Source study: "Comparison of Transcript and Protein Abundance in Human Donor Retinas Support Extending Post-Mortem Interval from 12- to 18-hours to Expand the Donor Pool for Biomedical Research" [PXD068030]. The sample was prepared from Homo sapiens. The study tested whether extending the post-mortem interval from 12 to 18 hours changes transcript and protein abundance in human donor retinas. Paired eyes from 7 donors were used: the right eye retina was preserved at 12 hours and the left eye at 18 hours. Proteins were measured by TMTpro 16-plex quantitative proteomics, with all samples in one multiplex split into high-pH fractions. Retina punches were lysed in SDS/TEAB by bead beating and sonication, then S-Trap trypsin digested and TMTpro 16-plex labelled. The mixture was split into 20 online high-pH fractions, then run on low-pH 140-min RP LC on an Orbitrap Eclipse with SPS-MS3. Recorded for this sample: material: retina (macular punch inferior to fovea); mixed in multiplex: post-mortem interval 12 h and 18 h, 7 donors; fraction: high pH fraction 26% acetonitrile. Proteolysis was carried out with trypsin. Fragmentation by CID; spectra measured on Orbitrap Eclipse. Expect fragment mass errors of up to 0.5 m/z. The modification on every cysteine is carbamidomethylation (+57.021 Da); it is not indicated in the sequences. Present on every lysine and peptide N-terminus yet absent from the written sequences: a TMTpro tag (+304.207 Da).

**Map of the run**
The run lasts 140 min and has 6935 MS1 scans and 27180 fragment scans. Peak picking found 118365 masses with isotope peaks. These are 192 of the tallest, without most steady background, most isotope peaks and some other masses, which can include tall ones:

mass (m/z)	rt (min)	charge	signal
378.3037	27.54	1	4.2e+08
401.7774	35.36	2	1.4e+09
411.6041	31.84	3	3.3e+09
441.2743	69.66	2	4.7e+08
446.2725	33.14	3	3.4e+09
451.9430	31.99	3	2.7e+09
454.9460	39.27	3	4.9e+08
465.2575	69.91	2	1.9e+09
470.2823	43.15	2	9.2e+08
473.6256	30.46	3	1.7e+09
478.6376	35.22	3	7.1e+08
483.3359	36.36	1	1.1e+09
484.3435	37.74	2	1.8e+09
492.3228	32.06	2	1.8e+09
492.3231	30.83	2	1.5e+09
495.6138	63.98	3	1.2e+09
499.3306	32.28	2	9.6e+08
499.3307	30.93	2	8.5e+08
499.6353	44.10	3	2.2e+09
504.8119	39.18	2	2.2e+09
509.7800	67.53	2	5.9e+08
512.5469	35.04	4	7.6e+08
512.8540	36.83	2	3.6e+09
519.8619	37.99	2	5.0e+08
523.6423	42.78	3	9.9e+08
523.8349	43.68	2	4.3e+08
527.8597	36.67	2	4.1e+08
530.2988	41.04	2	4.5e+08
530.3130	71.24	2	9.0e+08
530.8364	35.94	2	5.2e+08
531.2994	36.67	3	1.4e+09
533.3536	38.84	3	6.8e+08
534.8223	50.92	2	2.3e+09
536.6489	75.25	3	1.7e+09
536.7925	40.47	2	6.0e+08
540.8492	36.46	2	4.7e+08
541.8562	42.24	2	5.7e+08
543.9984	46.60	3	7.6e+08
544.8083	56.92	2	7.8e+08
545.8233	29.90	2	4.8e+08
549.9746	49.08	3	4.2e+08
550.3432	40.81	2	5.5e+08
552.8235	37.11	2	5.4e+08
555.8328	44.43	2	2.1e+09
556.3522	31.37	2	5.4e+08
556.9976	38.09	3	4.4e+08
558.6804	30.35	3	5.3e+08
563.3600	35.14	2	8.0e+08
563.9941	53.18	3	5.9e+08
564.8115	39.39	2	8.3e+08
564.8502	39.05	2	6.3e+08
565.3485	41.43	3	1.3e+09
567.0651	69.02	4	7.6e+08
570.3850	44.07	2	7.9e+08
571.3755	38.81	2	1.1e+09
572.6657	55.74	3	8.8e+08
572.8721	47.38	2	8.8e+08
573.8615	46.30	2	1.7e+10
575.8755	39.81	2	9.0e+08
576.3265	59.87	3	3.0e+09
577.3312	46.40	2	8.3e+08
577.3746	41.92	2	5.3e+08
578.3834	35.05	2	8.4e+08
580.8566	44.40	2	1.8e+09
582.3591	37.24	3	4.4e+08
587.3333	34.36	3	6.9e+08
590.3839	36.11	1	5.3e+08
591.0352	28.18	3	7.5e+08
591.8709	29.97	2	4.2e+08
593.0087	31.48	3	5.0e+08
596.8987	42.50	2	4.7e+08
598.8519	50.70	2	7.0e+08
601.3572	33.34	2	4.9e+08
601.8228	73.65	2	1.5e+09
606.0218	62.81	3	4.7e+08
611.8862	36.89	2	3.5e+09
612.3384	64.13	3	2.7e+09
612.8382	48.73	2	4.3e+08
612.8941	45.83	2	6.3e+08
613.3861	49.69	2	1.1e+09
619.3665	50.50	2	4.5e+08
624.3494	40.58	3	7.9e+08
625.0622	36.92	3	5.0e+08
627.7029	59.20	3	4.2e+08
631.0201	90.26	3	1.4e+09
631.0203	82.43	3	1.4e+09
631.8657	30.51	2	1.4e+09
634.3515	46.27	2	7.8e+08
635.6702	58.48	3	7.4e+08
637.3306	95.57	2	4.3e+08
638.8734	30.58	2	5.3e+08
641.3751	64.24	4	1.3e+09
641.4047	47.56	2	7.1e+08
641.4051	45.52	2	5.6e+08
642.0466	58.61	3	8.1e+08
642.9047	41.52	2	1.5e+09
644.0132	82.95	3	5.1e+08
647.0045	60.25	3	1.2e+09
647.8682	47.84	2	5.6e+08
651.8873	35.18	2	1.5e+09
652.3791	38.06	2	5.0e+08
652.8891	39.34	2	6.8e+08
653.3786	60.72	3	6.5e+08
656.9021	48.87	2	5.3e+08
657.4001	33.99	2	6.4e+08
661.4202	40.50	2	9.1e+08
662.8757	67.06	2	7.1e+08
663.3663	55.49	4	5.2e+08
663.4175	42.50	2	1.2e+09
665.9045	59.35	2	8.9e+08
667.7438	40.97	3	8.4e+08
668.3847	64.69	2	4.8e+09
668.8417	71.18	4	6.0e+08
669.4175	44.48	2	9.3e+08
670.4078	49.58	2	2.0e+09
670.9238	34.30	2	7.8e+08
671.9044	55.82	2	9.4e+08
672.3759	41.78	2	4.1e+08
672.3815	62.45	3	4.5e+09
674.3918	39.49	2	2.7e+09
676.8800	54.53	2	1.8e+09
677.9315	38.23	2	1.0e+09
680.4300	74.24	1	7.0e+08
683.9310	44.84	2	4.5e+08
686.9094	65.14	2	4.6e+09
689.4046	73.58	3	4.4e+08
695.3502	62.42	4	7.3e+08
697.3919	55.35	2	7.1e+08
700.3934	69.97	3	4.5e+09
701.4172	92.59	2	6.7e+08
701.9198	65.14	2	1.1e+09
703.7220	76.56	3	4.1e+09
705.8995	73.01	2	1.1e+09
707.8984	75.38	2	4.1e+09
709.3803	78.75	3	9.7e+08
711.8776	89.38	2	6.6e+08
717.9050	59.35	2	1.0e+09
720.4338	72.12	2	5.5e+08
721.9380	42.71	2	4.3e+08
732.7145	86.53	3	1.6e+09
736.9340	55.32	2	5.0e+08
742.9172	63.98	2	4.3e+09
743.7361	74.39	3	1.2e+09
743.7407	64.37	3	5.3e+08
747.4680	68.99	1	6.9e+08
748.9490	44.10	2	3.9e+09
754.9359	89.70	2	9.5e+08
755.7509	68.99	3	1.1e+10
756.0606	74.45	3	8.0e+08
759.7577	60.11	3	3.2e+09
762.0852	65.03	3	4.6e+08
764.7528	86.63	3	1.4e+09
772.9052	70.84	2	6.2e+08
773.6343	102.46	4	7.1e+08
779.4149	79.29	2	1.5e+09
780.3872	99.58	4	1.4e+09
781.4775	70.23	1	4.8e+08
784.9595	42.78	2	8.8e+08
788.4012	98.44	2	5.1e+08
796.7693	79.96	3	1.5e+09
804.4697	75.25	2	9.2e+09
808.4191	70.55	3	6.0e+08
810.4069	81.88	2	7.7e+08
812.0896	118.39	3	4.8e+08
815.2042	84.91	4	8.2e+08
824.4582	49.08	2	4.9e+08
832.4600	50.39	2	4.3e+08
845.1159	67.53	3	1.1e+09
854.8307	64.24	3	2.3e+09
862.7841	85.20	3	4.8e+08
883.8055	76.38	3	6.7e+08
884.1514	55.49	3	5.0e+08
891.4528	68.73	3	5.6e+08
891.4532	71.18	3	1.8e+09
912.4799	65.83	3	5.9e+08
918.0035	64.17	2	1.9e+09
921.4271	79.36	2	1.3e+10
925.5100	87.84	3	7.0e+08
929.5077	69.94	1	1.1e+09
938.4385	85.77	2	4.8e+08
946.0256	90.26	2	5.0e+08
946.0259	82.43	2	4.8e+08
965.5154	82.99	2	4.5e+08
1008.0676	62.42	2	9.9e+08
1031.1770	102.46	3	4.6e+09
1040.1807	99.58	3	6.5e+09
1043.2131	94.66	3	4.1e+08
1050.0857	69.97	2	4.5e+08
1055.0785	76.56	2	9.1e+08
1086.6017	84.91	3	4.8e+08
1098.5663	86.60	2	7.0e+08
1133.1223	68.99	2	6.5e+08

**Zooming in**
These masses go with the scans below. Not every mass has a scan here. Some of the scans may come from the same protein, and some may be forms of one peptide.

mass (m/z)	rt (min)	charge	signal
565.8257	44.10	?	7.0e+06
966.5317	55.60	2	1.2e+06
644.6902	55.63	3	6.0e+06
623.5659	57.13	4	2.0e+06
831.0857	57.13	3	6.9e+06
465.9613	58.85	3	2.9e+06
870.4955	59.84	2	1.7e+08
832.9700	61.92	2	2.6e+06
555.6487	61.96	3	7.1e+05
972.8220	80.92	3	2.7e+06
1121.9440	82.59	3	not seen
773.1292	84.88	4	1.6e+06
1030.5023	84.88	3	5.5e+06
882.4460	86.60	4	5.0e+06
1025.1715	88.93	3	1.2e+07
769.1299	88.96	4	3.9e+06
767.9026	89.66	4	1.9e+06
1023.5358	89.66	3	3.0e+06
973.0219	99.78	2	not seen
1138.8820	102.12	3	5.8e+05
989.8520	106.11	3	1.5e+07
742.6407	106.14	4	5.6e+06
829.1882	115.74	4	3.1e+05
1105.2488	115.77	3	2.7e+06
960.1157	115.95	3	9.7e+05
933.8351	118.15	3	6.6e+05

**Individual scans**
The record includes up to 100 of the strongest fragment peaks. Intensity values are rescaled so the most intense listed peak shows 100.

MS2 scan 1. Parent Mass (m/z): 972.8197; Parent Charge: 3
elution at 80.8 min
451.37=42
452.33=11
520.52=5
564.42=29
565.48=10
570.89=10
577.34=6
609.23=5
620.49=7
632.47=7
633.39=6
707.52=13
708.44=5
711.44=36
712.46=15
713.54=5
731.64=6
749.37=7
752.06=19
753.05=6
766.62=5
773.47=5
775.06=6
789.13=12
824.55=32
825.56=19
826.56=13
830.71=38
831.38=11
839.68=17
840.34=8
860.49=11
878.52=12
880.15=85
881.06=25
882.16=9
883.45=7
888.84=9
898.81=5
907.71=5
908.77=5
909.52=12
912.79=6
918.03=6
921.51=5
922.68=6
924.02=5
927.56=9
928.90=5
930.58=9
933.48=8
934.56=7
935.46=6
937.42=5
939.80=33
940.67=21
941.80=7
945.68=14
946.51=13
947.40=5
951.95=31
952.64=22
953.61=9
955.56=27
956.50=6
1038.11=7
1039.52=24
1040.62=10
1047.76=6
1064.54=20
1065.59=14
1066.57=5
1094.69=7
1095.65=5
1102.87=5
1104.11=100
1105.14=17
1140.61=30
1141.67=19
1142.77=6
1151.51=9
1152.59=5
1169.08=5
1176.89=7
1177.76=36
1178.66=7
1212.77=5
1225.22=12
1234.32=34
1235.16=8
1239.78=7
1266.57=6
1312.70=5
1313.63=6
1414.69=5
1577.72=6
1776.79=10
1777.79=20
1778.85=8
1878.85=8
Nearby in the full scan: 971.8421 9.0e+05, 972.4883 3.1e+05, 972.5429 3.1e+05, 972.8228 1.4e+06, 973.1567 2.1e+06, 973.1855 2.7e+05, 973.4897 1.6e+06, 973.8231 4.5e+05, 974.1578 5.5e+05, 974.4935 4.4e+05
Ions assigned: 451.37 -> y1 | 452.33 -> y1 M+1 | 520.52 -> y6^2 | 564.42 -> y2 | 565.48 -> y2 M+1 | 570.89 -> y7^2 | 707.52 -> b9^2 | 711.44 -> y3 | 712.46 -> y3 M+1 | 749.37 -> b4 | 789.13 -> b10^2 | 824.55 -> y4 | 825.56 -> y4 M+1 | 830.71 -> b11-H2O^2 | 839.68 -> b11^2 | 860.49 -> b5-H2O | 878.52 -> b5 | 880.15 -> b12-H2O^2 | 883.45 -> y12^2 | 888.84 -> b12^2 | 918.03 -> y13-H2O^2 | 930.58 -> b13-H2O^2 | 939.80 -> b13^2 | 952.64 -> y5 | 953.61 -> y5 M+1 | 1038.11 -> b15-H2O^2 | 1039.52 -> y6 | 1040.62 -> y6 M+1 | 1064.54 -> b6 | 1065.59 -> b6 M+1 | 1094.69 -> b16-H2O^2 | 1140.61 -> y7 | 1141.67 -> y7 M+1 | 1151.51 -> b7 | 1152.59 -> b7 M+1 | 1239.78 -> y8 | 1266.57 -> b8 | 1776.79 -> b12
Top hit: SEVEEWSDM[+15.9949]YTVTSQLM[+15.9949]LK
Confidence in the match: 0.99
Alternative assignments: none
From: Cell adhesion molecule 1 (CADM1, Q9BY67)

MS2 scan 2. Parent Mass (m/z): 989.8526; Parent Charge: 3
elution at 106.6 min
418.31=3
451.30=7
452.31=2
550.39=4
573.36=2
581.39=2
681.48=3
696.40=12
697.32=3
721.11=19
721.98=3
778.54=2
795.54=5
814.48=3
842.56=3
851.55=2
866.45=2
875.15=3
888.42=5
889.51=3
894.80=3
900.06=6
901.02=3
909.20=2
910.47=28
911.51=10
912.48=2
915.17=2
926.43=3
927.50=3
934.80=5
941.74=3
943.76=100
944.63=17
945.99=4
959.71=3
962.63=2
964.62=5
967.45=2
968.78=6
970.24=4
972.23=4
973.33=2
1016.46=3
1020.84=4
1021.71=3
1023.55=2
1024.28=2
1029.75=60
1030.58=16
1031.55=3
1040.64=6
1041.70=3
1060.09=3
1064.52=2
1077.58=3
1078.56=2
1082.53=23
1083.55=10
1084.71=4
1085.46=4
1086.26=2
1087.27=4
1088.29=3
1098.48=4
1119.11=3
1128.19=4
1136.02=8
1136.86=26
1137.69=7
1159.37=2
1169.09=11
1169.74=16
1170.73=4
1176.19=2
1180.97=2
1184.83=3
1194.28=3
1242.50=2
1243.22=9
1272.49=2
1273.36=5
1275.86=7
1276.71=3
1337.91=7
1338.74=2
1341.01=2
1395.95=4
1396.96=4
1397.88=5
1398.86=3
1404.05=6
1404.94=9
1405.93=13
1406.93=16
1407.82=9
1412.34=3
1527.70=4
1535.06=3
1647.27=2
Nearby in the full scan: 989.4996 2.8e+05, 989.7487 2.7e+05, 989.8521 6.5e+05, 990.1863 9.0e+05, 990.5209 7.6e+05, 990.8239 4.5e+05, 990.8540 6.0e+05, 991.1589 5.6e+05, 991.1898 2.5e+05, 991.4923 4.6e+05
Ions assigned: 418.31 -> b1 | 581.39 -> b2 | 696.40 -> b3 | 697.32 -> b3 M+1 | 721.11 -> y12^2 | 795.54 -> b4 | 814.48 -> y7 | 842.56 -> b12^2 | 900.06 -> b13^2 | 910.47 -> b5 | 911.51 -> b5 M+1 | 915.17 -> y15^2 | 927.50 -> y8 | 943.76 -> y16^2 | 964.62 -> b14^2 | 967.45 -> b6 | 1029.75 -> y18^2 | 1040.64 -> y9 | 1041.70 -> y9 M+1 | 1064.52 -> b7-H2O | 1082.53 -> b7 | 1083.55 -> b7 M+1 | 1136.86 -> y20^2 | 1169.74 -> y10 | 1170.73 -> y10 M+1 | 1194.28 -> y21^2 | 1527.70 -> b11
Top hit: LYDVDGN[+0.9840]GCIDRDELLTIIQAIR
Confidence in the match: 0.98
Alternative assignments: none
From: Guanylyl cyclase-activating protein 1 (GUCA1A, P43080)

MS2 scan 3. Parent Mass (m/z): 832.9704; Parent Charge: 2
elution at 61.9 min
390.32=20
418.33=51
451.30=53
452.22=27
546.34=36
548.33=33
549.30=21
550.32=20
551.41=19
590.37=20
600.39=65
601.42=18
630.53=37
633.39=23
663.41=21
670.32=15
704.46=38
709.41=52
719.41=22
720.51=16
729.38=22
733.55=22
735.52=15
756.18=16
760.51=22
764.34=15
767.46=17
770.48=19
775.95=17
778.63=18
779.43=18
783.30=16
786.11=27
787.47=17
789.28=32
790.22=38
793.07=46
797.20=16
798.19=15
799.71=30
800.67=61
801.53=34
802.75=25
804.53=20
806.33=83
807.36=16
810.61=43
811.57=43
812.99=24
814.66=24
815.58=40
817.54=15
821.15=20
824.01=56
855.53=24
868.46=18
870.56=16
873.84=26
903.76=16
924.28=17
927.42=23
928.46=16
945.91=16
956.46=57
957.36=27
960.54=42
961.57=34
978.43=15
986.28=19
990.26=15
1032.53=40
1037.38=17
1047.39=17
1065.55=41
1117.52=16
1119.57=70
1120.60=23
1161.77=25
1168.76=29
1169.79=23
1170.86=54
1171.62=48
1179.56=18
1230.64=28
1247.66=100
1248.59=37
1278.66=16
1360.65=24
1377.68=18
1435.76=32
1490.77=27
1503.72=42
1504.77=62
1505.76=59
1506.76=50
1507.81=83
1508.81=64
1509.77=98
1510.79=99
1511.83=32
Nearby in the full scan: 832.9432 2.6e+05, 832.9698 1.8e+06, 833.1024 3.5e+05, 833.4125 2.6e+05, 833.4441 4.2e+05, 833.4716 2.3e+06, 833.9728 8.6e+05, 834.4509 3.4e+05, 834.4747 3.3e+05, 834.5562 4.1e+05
Ions assigned: 390.32 -> a1 | 418.33 -> b1 | 546.34 -> b2 | 600.39 -> y6 | 601.42 -> y6 M+1 | 633.39 -> b3 | 704.46 -> b4 | 729.38 -> y7 | 817.54 -> b5-H2O | 824.01 -> prec-H2O^2 | 961.57 -> y9 | 1032.53 -> y10 | 1065.55 -> b7 | 1119.57 -> y11 | 1120.60 -> y11 M+1 | 1179.56 -> b9 | 1230.64 -> y12-NH3 | 1247.66 -> y12 | 1248.59 -> y12 M+1 | 1278.66 -> b10 | 1360.65 -> b11-NH3 | 1377.68 -> b11 | 1490.77 -> b12
Top hit: LQSAMTEGGVVLR
Confidence in the match: 0.99
Alternative assignments: none
From: Large ribosomal subunit protein uL18m (MRPL18, Q9H0U6)

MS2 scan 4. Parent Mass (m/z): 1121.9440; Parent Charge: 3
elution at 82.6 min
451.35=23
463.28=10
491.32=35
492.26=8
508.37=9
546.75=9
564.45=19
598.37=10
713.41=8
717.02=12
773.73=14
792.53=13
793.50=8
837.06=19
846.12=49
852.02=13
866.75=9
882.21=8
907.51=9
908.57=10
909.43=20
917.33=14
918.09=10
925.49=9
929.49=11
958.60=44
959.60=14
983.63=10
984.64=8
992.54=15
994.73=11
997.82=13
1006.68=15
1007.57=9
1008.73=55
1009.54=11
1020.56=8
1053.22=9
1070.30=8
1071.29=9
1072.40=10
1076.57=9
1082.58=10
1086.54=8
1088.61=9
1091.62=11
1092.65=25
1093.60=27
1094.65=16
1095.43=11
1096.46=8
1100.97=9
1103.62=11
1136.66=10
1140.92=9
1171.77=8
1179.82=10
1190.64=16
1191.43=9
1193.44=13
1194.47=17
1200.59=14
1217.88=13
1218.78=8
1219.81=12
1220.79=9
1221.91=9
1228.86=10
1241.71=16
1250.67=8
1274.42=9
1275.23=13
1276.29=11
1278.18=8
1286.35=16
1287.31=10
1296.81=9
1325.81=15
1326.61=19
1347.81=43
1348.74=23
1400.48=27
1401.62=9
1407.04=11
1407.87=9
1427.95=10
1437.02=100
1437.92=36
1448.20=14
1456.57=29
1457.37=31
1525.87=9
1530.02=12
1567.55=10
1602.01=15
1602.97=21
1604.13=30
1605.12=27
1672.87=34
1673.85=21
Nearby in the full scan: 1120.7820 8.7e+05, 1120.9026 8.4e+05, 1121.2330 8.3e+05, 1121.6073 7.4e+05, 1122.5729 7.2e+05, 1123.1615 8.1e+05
Ions assigned: 451.35 -> y1 | 463.28 -> a1 | 491.32 -> b1 | 492.26 -> b1 M+1 | 564.45 -> y2 | 792.53 -> y4 | 793.50 -> y4 M+1 | 837.06 -> y12^2 | 846.12 -> b9^2 | 907.51 -> y5 | 929.49 -> b5 | 958.60 -> y20^3 | 1006.68 -> y6 | 1007.57 -> y6 M+1 | 1008.73 -> b12^2 | 1053.22 -> y13^2 | 1103.62 -> y7-H2O | 1217.88 -> y16^2 | 1228.86 -> b16^2 | 1250.67 -> y8 | 1275.23 -> y17^2 | 1286.35 -> b17^2 | 1347.81 -> y9 | 1348.74 -> y9 M+1 | 1400.48 -> b19^2 | 1437.02 -> y20^2 | 1672.87 -> y12 | 1673.85 -> y12 M+1
Top hit: WPPEDEISKPEVPEDVDLDLK at M+1
Confidence in the match: 0.99
Alternative assignments: none
From: LIM domain and actin-binding protein 1 (LIMA1, Q9UHB6)

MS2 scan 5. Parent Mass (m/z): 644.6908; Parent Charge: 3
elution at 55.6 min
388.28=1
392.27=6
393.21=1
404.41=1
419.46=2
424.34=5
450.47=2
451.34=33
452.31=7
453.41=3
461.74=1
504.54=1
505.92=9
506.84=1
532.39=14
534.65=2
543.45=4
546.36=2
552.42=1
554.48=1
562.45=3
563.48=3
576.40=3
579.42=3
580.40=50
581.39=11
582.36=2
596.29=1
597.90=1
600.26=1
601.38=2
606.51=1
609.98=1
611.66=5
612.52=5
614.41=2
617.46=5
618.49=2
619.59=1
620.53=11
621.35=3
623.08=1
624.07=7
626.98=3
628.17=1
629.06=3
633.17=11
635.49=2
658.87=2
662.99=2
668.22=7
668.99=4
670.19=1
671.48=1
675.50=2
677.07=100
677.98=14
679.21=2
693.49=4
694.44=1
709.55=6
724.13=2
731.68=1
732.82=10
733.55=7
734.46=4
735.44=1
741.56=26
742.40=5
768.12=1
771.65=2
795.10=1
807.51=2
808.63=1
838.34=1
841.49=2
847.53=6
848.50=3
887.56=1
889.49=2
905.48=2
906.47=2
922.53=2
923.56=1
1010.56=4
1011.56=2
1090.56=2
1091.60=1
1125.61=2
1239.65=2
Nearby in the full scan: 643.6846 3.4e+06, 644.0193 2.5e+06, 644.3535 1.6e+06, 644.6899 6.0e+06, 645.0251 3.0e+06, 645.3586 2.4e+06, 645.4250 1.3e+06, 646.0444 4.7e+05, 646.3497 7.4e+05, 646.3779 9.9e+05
Ions assigned: 392.27 -> b1 | 393.21 -> b1 M+1 | 424.34 -> b6^2 | 451.34 -> y1 | 452.31 -> y1 M+1 | 505.92 -> b7^2 | 543.45 -> y6^2 | 562.45 -> y2-H2O | 576.40 -> b3 | 580.40 -> y2 | 581.39 -> y2 M+1 | 620.53 -> b9^2 | 677.07 -> b10^2 | 693.49 -> y3 | 694.44 -> y3 M+1 | 732.82 -> b11-H2O^2 or b11-NH3^2 | 741.56 -> b11^2 | 807.51 -> y4 | 808.63 -> y4 M+1 | 847.53 -> b6 | 848.50 -> b6 M+1 | 905.48 -> y5-NH3 | 906.47 -> y5-NH3 M+1 | 1010.56 -> b7 | 1011.56 -> b7 M+1
Top hit: SPSTGLYDNLEK
Confidence in the match: 0.99
Alternative assignments: none
From: NAD-dependent protein deacetylase sirtuin-2 (SIRT2, Q8IXJ6)

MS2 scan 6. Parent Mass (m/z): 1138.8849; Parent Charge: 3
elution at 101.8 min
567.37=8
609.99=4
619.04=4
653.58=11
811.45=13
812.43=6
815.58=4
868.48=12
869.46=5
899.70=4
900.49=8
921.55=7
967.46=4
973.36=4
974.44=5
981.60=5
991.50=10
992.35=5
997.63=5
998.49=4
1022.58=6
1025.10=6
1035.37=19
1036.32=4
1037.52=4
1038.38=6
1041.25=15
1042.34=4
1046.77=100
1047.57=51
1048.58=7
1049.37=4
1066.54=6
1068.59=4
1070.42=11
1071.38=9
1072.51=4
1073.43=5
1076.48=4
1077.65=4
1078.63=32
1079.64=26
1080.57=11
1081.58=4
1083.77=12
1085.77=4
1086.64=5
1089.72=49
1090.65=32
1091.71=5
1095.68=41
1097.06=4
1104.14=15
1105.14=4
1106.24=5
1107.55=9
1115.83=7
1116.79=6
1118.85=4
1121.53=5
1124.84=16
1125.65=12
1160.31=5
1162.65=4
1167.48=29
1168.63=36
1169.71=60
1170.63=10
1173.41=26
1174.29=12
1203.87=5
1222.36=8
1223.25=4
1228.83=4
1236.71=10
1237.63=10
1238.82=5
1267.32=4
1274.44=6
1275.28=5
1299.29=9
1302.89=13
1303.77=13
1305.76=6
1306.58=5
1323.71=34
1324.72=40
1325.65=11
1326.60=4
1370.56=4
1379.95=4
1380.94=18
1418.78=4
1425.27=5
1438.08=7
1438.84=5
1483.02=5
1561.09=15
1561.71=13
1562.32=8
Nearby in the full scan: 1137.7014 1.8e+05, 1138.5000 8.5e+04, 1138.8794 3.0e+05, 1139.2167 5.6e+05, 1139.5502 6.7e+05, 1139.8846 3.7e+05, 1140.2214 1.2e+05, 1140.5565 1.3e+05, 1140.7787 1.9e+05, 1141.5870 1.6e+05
Ions assigned: 567.37 -> b2 | 811.45 -> b4 | 812.43 -> b4 M+1 | 815.58 -> y14^2 | 868.48 -> b5 | 869.46 -> b5 M+1 | 973.36 -> y8 | 1046.77 -> y19^2 | 1070.42 -> y9 | 1071.38 -> y9 M+1 | 1078.63 -> b7 | 1079.64 -> b7 M+1 | 1089.72 -> y20^2 | 1124.84 -> b19^2 | 1167.48 -> y10 | 1173.41 -> b20^2 | 1236.71 -> b9 | 1302.89 -> y25^2 | 1323.71 -> b10 | 1561.09 -> b27^2
Top hit: FDPFGPIGTSPPGPNPDHLPPPGYDDMYL
Confidence in the match: 0.99
Alternative assignments: none
From: Proteasome inhibitor PI31 subunit (PSMF1, Q92530)

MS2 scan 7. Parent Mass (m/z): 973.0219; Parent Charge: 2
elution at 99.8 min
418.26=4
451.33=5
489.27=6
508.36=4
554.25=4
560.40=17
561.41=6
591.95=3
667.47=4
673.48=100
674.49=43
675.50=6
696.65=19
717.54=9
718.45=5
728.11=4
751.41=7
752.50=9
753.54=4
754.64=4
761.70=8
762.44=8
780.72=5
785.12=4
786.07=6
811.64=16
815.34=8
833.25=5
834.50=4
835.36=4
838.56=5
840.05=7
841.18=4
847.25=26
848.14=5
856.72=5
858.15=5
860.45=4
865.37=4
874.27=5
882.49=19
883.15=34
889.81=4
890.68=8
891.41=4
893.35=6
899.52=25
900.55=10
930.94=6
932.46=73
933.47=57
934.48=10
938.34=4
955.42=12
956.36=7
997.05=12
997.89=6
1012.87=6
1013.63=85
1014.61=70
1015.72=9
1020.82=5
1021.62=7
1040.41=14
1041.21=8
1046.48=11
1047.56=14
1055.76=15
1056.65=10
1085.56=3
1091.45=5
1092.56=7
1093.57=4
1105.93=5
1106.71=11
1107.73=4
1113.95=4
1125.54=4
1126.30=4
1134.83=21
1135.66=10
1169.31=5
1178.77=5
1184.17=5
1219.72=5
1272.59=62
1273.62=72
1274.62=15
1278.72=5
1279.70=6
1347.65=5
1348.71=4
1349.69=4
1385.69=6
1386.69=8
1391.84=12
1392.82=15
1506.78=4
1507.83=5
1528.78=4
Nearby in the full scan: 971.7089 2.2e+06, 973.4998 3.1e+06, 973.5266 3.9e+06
Ions assigned: 418.26 -> b1 | 489.27 -> b2 | 554.25 -> y4 | 560.40 -> b3 | 561.41 -> b3 M+1 | 667.47 -> y5 | 673.48 -> b4 | 674.49 -> b4 M+1 | 752.50 -> b5-H2O | 899.52 -> b6 | 900.55 -> b6 M+1 | 932.46 -> y8 | 1013.63 -> b7 | 1014.61 -> b7 M+1 | 1046.48 -> y9 | 1092.56 -> b8-H2O | 1272.59 -> y11 | 1278.72 -> b10 | 1385.69 -> y12 | 1391.84 -> b11 | 1506.78 -> b12
Top hit: LAALPENPPAIDWAY
Confidence in the match: 0.99
Alternative assignments: none
From: ATP synthase peripheral stalk subunit d, mitochondrial (ATP5PD, O75947)

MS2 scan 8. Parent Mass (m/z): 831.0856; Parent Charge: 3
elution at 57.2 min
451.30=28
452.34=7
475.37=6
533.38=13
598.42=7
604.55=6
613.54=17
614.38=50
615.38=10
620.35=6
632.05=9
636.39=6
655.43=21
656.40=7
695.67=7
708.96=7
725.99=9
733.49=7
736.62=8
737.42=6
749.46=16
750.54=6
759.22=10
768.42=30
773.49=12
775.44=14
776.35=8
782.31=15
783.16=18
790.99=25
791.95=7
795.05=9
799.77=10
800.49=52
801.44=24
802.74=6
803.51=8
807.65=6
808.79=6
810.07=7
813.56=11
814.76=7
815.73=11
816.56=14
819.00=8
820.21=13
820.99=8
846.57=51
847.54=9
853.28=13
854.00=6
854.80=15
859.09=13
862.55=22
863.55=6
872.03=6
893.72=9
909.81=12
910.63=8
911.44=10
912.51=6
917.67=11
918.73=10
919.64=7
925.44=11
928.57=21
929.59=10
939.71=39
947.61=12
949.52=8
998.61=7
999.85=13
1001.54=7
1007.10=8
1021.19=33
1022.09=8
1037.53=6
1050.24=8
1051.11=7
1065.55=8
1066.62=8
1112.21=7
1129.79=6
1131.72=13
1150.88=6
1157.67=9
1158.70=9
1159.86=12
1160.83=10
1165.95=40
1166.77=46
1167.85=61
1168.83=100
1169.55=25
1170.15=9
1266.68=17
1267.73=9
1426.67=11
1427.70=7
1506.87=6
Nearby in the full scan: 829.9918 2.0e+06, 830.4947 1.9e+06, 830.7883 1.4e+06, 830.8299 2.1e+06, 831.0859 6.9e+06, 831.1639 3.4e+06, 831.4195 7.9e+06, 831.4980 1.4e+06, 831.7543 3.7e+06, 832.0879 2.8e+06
Ions assigned: 451.30 -> y1 | 452.34 -> y1 M+1 | 533.38 -> y5^2 | 613.54 -> y6^2 | 614.38 -> y2 | 615.38 -> y2 M+1 | 620.35 -> b3 | 749.46 -> b4 | 750.54 -> b4 M+1 | 773.49 -> b11-H2O^2 | 782.31 -> b11^2 | 800.49 -> y3 | 801.44 -> y3 M+1 | 815.73 -> y10^2 | 846.57 -> b12^2 | 862.55 -> b5 | 863.55 -> b5 M+1 | 872.03 -> y11^2 | 928.57 -> y4 | 929.59 -> y4 M+1 | 939.71 -> b13^2 | 949.52 -> b6 | 1021.19 -> b14^2 | 1065.55 -> y5 | 1266.68 -> b9 | 1267.73 -> b9 M+1 | 1426.67 -> b10 | 1427.70 -> b10 M+1
Top hit: SVEELSSTECHQWYK
Confidence in the match: 0.99
Alternative assignments: none
From: Guanylyl cyclase-activating protein 1 (GUCA1A, P43080)

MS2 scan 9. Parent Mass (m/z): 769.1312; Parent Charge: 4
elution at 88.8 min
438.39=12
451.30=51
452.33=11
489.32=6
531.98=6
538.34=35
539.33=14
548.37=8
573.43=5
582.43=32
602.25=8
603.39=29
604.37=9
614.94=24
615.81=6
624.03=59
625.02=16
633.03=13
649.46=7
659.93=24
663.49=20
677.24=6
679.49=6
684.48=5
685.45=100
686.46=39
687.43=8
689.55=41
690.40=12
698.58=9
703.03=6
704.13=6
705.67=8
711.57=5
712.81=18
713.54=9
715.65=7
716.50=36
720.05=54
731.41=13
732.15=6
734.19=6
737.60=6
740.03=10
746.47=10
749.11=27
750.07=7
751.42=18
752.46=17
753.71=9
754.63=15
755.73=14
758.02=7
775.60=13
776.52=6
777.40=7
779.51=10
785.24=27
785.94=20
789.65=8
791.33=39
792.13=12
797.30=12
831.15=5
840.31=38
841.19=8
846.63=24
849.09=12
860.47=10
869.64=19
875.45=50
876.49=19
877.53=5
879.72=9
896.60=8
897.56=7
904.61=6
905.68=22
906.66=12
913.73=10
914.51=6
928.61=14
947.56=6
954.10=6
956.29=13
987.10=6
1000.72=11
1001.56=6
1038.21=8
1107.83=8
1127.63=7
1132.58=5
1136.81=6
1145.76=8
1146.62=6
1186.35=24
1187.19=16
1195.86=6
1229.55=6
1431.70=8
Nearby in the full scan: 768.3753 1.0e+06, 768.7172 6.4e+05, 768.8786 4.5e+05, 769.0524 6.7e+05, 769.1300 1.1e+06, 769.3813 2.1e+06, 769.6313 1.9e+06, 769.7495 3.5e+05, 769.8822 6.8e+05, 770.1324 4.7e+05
Ions assigned: 451.30 -> y1 | 452.33 -> y1 M+1 | 489.32 -> b2 | 538.34 -> y2 | 539.33 -> y2 M+1 | 582.43 -> b8^2 | 603.39 -> b3 | 604.37 -> b3 M+1 | 685.45 -> y3 | 686.46 -> y3 M+1 | 689.55 -> y9^2 | 740.03 -> b11-H2O^2 | 749.11 -> b11^2 | 775.60 -> b12-H2O^2 | 789.65 -> y11^2 | 840.31 -> y12^2 | 849.09 -> b13^2 | 860.47 -> b5 | 905.68 -> y13^2 | 913.73 -> b14^2 | 947.56 -> b6 | 956.29 -> y14^2 | 987.10 -> b15^2 | 1000.72 -> y6 | 1001.56 -> y6 M+1 | 1107.83 -> y17^2
Top hit: AINPCSDTTMTAEEFTDTVFSK
Confidence in the match: 0.99
Alternative assignments: none
From: Guanylyl cyclase-activating protein 1 (GUCA1A, P43080)

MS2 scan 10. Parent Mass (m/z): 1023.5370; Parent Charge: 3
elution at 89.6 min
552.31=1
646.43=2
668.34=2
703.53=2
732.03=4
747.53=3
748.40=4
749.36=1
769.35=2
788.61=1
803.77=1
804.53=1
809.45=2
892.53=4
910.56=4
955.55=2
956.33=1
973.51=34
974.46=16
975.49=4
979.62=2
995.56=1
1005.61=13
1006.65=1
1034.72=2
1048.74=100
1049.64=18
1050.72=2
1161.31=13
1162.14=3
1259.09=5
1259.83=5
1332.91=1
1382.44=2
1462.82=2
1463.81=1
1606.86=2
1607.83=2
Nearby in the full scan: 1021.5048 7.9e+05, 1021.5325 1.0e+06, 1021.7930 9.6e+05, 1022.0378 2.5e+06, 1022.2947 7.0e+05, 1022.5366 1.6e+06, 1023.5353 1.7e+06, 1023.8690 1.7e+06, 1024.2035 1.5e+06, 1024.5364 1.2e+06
Ions assigned: 732.03 -> y10^2 | 747.53 -> b11^2 | 748.40 -> y6 | 749.36 -> y6 M+1 | 973.51 -> y8 | 974.46 -> y8 M+1 | 1048.74 -> b14^2 | 1161.31 -> b16^2 | 1259.09 -> b18^2 | 1382.44 -> b20^2 | 1606.86 -> b12 | 1607.83 -> b12 M+1
Top hit: EGDALELTCEAIGKPQPVM[+15.9949]VTW
Confidence in the match: 0.90
Alternative assignments: none
From: Cell adhesion molecule 1 (CADM1, Q9BY67)

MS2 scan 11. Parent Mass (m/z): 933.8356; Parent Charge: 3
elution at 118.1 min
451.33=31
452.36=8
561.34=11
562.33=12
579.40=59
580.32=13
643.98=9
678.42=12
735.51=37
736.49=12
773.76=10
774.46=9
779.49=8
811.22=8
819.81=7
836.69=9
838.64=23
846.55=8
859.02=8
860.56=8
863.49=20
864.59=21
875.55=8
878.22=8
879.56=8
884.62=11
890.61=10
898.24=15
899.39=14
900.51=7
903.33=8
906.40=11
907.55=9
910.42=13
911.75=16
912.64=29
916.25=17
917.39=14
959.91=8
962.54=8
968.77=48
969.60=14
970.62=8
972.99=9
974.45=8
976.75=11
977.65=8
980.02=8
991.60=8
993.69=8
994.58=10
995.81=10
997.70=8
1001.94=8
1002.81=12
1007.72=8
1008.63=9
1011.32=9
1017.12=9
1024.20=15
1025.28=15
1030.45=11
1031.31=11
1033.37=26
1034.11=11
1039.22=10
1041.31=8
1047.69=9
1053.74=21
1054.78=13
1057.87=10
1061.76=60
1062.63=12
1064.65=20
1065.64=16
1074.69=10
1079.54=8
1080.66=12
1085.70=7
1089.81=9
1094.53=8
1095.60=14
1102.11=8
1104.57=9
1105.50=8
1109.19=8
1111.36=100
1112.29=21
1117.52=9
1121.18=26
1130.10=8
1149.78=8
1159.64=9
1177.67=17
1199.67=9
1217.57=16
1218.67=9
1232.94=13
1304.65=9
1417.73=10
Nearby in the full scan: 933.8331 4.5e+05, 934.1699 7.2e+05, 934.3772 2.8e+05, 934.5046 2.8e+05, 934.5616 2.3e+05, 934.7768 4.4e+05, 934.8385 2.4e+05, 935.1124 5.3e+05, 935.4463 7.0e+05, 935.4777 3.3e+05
Ions assigned: 451.33 -> y1 | 452.36 -> y1 M+1 | 561.34 -> y2-H2O | 562.33 -> y2-NH3 | 579.40 -> y2 | 580.32 -> y2 M+1 | 678.42 -> y3 | 735.51 -> y4 | 736.49 -> y4 M+1 | 838.64 -> b13^2 | 846.55 -> y5-H2O | 864.59 -> y5 | 968.77 -> b15^2 | 1061.76 -> b17^2 | 1102.11 -> b18-H2O^2 | 1104.57 -> b8 | 1105.50 -> b8 M+1 | 1111.36 -> b18^2 | 1199.67 -> b9-H2O | 1217.57 -> b9 | 1218.67 -> b9 M+1 | 1304.65 -> b10 | 1417.73 -> b11
Top hit: IDVNGDGELSLEEFIEGVQK
Confidence in the match: 0.99
Alternative assignments: none
From: Guanylyl cyclase-activating protein 1 (GUCA1A, P43080)

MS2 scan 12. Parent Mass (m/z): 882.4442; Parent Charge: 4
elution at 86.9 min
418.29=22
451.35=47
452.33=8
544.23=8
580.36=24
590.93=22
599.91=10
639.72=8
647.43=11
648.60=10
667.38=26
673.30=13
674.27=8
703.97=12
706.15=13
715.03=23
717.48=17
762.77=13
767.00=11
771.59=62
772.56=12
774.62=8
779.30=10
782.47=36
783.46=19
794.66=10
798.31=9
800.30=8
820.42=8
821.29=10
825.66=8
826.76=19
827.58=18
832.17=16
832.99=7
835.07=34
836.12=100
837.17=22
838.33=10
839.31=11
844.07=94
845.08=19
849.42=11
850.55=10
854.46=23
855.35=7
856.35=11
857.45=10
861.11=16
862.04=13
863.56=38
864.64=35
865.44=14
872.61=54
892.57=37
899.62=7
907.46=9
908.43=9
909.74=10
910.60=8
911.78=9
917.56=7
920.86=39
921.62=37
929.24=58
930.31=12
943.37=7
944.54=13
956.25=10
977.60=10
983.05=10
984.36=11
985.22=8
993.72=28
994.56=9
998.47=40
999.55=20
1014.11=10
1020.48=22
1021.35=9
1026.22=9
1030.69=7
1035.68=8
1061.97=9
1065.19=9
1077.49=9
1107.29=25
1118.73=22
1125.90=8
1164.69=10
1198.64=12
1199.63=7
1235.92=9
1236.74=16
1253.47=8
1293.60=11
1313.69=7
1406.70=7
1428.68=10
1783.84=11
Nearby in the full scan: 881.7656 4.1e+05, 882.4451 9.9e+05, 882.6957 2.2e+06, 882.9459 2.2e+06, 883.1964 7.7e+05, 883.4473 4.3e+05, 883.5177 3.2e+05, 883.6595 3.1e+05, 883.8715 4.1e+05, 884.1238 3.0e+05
Ions assigned: 418.29 -> b1 | 451.35 -> y1 | 452.33 -> y1 M+1 | 580.36 -> y2 | 667.38 -> y3 | 767.00 -> y11^2 | 771.59 -> b11^2 | 782.47 -> y4 | 783.46 -> y4 M+1 | 835.07 -> y13-H2O^2 | 836.12 -> b12^2 | 844.07 -> y13^2 | 863.56 -> y14-H2O^2 | 872.61 -> y14^2 | 892.57 -> b13^2 | 920.86 -> b14^2 | 929.24 -> y15^2 | 993.72 -> y16^2 | 998.47 -> b6 | 999.55 -> b6 M+1 | 1030.69 -> y6 | 1061.97 -> b17^2 | 1118.73 -> b18^2 | 1198.64 -> b8 | 1199.63 -> b8 M+1 | 1313.69 -> b9 | 1428.68 -> b10 | 1783.84 -> b13
Top hit: ISENSYSLDDLEIGPGQLSSSTFDSEK
Confidence in the match: 0.99
Alternative assignments: none
From: LIM domain and actin-binding protein 1 (LIMA1, Q9UHB6)

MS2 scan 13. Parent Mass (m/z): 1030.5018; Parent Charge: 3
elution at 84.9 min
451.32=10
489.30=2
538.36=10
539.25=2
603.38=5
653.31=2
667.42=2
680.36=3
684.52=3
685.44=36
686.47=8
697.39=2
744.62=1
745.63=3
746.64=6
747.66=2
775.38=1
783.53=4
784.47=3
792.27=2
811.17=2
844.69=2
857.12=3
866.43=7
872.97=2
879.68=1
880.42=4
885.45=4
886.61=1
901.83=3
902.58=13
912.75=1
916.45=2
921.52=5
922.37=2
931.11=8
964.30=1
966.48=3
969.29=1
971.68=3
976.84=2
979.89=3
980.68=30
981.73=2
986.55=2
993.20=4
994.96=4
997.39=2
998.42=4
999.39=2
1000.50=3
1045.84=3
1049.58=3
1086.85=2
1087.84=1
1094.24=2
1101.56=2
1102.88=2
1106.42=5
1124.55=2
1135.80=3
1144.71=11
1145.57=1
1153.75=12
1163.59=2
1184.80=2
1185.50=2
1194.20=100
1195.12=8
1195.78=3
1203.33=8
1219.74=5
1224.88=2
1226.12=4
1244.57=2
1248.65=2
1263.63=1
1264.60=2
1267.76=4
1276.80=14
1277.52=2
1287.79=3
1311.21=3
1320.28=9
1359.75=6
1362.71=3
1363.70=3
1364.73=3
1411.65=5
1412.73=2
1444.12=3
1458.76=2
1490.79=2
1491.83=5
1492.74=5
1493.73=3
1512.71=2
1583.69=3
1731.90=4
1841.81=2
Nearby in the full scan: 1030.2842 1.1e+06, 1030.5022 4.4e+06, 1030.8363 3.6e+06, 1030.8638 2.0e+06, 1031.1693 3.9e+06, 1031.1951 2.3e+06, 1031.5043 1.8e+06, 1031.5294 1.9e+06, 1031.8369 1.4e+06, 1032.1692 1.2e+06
Compared with scan 9, this peptide measures about 15.99 Da heavier. Shared peaks include that scan's b2, b3, y1, y2, y3 and y6. Moved by the same mass, divided by the ion's charge: that scan's b13^2 to 857.12, b14^2 to 921.52, b15^2 to 994.96.
Ions assigned: 451.32 -> y1 | 489.30 -> b2 | 538.36 -> y2 | 539.25 -> y2 M+1 | 603.38 -> b3 | 667.42 -> y3-H2O | 685.44 -> y3 | 686.47 -> y3 M+1 | 857.12 -> b13^2 | 885.45 -> y5 | 886.61 -> y5 M+1 | 921.52 -> b14^2 | 994.96 -> b15^2 | 1000.50 -> y6 | 1144.71 -> b18-H2O^2 | 1153.75 -> b18^2 | 1194.20 -> b19-H2O^2 | 1195.78 -> y18^2 | 1203.33 -> b19^2 | 1264.60 -> b9 | 1276.80 -> b20^2 | 1311.21 -> b21-H2O^2 | 1320.28 -> b21^2 | 1359.75 -> y9-H2O | 1411.65 -> b10 | 1412.73 -> b10 M+1 | 1512.71 -> b11 | 1583.69 -> b12 | 1841.81 -> b14
Top hit: AINPCSDTTM[+15.9949]TAEEFTDTVFSK
Confidence in the match: 0.99
Alternative assignments: none
From: Guanylyl cyclase-activating protein 1 (GUCA1A, P43080)

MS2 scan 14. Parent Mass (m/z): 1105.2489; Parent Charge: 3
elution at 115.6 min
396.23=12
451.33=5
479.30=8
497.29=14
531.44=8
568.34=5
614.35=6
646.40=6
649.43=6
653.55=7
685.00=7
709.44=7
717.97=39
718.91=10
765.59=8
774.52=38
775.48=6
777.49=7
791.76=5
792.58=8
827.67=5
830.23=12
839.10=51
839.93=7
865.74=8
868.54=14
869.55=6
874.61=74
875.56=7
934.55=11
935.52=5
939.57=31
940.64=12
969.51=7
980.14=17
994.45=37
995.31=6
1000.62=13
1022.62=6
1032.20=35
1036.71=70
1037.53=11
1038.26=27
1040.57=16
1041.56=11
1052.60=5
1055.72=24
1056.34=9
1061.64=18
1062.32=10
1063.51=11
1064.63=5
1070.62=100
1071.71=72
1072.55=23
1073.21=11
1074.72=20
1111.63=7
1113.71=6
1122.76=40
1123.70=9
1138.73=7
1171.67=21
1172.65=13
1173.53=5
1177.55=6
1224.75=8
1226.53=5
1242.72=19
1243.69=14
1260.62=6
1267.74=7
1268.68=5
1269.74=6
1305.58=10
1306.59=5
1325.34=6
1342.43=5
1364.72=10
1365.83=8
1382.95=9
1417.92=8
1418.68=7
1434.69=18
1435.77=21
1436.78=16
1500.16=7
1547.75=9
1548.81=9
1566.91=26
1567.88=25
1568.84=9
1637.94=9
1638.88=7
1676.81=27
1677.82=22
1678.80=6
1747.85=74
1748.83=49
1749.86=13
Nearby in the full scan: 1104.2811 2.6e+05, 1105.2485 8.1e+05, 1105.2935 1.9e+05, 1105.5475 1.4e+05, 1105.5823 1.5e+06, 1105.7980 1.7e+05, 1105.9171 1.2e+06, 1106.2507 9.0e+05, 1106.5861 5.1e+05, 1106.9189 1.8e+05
Ions assigned: 531.44 -> b2 | 614.35 -> y6 | 646.40 -> b3 | 717.97 -> b9^2 | 774.52 -> b4 | 775.48 -> b4 M+1 | 777.49 -> y7 | 839.10 -> b11^2 | 874.61 -> b12^2 | 934.55 -> b5 | 935.52 -> b5 M+1 | 980.14 -> b15^2 | 1036.71 -> b16^2 | 1052.60 -> y10-H2O | 1063.51 -> b6 | 1064.63 -> b6 M+1 | 1070.62 -> y10 | 1071.71 -> y10 M+1 | 1113.71 -> b18-H2O^2 | 1122.76 -> b18^2 | 1171.67 -> y11 | 1172.65 -> y11 M+1 | 1177.55 -> b7 | 1224.75 -> y12-H2O | 1242.72 -> y12 | 1243.69 -> y12 M+1 | 1305.58 -> b8 | 1306.59 -> b8 M+1 | 1434.69 -> b9 | 1547.75 -> b10 | 1548.81 -> b10 M+1 | 1566.91 -> y16 | 1567.88 -> y16 M+1 | 1637.94 -> y17 | 1638.88 -> y17 M+1 | 1676.81 -> b11 | 1677.82 -> b11 M+1 | 1747.85 -> b12 | 1748.83 -> b12 M+1
Top hit: LLDQCENQELEAPGGIATPPVYGQLLAL
Confidence in the match: 0.99
Alternative assignments: none
From: COP9 signalosome complex subunit 8 (COPS8, Q99627)

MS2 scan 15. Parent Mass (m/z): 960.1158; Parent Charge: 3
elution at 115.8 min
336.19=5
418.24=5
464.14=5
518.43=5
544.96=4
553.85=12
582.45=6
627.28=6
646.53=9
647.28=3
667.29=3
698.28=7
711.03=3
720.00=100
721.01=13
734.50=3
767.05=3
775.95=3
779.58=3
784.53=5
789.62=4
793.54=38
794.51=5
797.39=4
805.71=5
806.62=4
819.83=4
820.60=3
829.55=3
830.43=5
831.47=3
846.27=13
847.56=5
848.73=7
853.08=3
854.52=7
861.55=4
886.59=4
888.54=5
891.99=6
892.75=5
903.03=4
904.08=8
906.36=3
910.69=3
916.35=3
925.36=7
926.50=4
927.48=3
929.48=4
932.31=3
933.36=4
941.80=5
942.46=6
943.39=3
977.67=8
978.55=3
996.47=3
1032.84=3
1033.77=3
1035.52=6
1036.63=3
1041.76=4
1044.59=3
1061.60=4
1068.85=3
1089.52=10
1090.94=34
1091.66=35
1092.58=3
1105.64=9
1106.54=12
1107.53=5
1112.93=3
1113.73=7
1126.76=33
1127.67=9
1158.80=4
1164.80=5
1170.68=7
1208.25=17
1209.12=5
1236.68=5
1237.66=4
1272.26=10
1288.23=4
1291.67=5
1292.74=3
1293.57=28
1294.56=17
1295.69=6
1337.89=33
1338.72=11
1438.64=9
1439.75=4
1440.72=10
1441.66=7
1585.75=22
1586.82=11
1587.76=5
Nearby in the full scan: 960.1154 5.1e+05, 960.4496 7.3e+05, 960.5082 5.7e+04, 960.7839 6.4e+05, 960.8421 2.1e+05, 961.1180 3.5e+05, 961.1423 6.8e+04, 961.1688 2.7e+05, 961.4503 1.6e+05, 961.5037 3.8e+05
Ions assigned: 336.19 -> y2 | 418.24 -> b1 | 464.14 -> y3 | 553.85 -> b9^2 | 627.28 -> y4 | 646.53 -> b11^2 | 698.28 -> y5 | 720.00 -> b12^2 | 734.50 -> b5 | 793.54 -> b13^2 | 797.39 -> y6 | 925.36 -> y7 | 926.50 -> y7 M+1 | 996.47 -> y8 | 1035.52 -> b8 | 1036.63 -> b8 M+1 | 1089.52 -> b9-NH3 | 1090.94 -> b19^2 | 1106.54 -> b9 | 1107.53 -> b9 M+1 | 1126.76 -> b20^2 | 1208.25 -> b21^2 | 1272.26 -> b22^2 | 1291.67 -> b11 | 1292.74 -> b11 M+1 | 1293.57 -> y11 | 1294.56 -> y11 M+1 | 1337.89 -> b23^2 | 1438.64 -> b12 | 1439.75 -> b12 M+1 | 1440.72 -> y12 | 1441.66 -> y12 M+1 | 1585.75 -> b13 | 1586.82 -> b13 M+1
Top hit: LSGGDDDAAGQFFPEAAQVAYQMW
Confidence in the match: 0.90
Alternative assignments: none
From: Annexin A6 (ANXA6, P08133)

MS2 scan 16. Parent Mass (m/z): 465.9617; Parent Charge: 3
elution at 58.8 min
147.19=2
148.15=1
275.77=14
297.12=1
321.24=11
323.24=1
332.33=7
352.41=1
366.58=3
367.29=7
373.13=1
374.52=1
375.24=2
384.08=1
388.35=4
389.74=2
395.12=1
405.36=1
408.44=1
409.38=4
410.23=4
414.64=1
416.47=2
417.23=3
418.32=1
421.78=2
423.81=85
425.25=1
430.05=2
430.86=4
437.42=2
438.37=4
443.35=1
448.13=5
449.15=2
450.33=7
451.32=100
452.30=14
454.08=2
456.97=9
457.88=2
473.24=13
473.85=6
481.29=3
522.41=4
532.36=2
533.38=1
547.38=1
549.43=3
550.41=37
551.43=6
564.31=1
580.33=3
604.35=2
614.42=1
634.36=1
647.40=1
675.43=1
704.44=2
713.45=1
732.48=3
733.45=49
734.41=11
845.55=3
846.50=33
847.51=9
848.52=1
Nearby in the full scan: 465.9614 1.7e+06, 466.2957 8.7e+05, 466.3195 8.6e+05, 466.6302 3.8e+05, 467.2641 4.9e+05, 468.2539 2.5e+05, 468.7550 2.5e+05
Ions assigned: 275.77 -> y2^2 | 332.33 -> y3^2 | 367.29 -> b4^2 | 423.81 -> b5^2 | 451.32 -> y1 | 452.30 -> y1 M+1 | 473.24 -> b6^2 | 550.41 -> y2 | 551.43 -> y2 M+1 | 733.45 -> b4 | 734.41 -> b4 M+1 | 845.55 -> y5-H2O | 846.50 -> b5 | 847.51 -> b5 M+1
Top hit: LDAELVK
Confidence in the match: 0.70
Alternative assignments: EGLEIVK (0.10); GLEELVK (0.05)
More than one sequence is compatible with the scan.

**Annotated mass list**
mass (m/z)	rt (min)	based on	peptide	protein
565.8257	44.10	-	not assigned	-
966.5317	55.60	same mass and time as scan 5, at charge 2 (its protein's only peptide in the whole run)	SPSTGLYDNLEK	SIRT2 (rests on one peptide)
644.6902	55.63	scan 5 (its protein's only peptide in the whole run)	SPSTGLYDNLEK	SIRT2 (rests on one peptide)
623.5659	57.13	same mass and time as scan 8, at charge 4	SVEELSSTECHQWYK	GUCA1A
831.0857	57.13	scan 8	SVEELSSTECHQWYK	GUCA1A
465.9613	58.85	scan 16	LDAELVK (uncertain)	-
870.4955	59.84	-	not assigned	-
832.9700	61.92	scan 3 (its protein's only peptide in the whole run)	LQSAMTEGGVVLR	MRPL18 (rests on one peptide)
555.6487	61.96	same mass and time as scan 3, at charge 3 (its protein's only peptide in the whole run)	LQSAMTEGGVVLR	MRPL18 (rests on one peptide)
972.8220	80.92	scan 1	SEVEEWSDM[+15.9949]YTVTSQLM[+15.9949]LK	CADM1
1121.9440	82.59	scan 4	WPPEDEISKPEVPEDVDLDLK at M+1	LIMA1
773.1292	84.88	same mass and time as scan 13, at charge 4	AINPCSDTTM[+15.9949]TAEEFTDTVFSK	GUCA1A
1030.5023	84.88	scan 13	AINPCSDTTM[+15.9949]TAEEFTDTVFSK	GUCA1A
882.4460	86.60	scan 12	ISENSYSLDDLEIGPGQLSSSTFDSEK	LIMA1
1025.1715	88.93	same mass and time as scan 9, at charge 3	AINPCSDTTMTAEEFTDTVFSK	GUCA1A
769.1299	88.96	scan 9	AINPCSDTTMTAEEFTDTVFSK	GUCA1A
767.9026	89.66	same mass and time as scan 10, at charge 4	EGDALELTCEAIGKPQPVM[+15.9949]VTW	CADM1
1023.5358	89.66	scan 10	EGDALELTCEAIGKPQPVM[+15.9949]VTW	CADM1
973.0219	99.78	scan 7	LAALPENPPAIDWAY	ATP5PD
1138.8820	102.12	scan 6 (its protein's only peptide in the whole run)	FDPFGPIGTSPPGPNPDHLPPPGYDDMYL	PSMF1 (rests on one peptide)
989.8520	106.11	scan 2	LYDVDGN[+0.9840]GCIDRDELLTIIQAIR	GUCA1A
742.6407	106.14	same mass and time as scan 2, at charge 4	LYDVDGN[+0.9840]GCIDRDELLTIIQAIR	GUCA1A
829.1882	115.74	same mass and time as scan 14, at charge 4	LLDQCENQELEAPGGIATPPVYGQLLAL	COPS8
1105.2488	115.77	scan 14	LLDQCENQELEAPGGIATPPVYGQLLAL	COPS8
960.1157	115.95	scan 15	LSGGDDDAAGQFFPEAAQVAYQMW	ANXA6
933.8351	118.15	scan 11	IDVNGDGELSLEEFIEGVQK	GUCA1A

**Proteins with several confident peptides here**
- Scans 1 and 10: 2 peptides of Cell adhesion molecule 1 (CADM1, Q9BY67). These scans cover residues 190-208 and 259-280 of its 442 residues.
- Scans 2, 8, 9, 11 and 13: 4 peptides of Guanylyl cyclase-activating protein 1 (GUCA1A, P43080). These scans cover residues 9-23 and 98-162 of its 201 residues.
- Scans 4 and 12: 2 peptides of LIM domain and actin-binding protein 1 (LIMA1, Q9UHB6). These scans cover residues 224-250 and 556-576 of its 759 residues.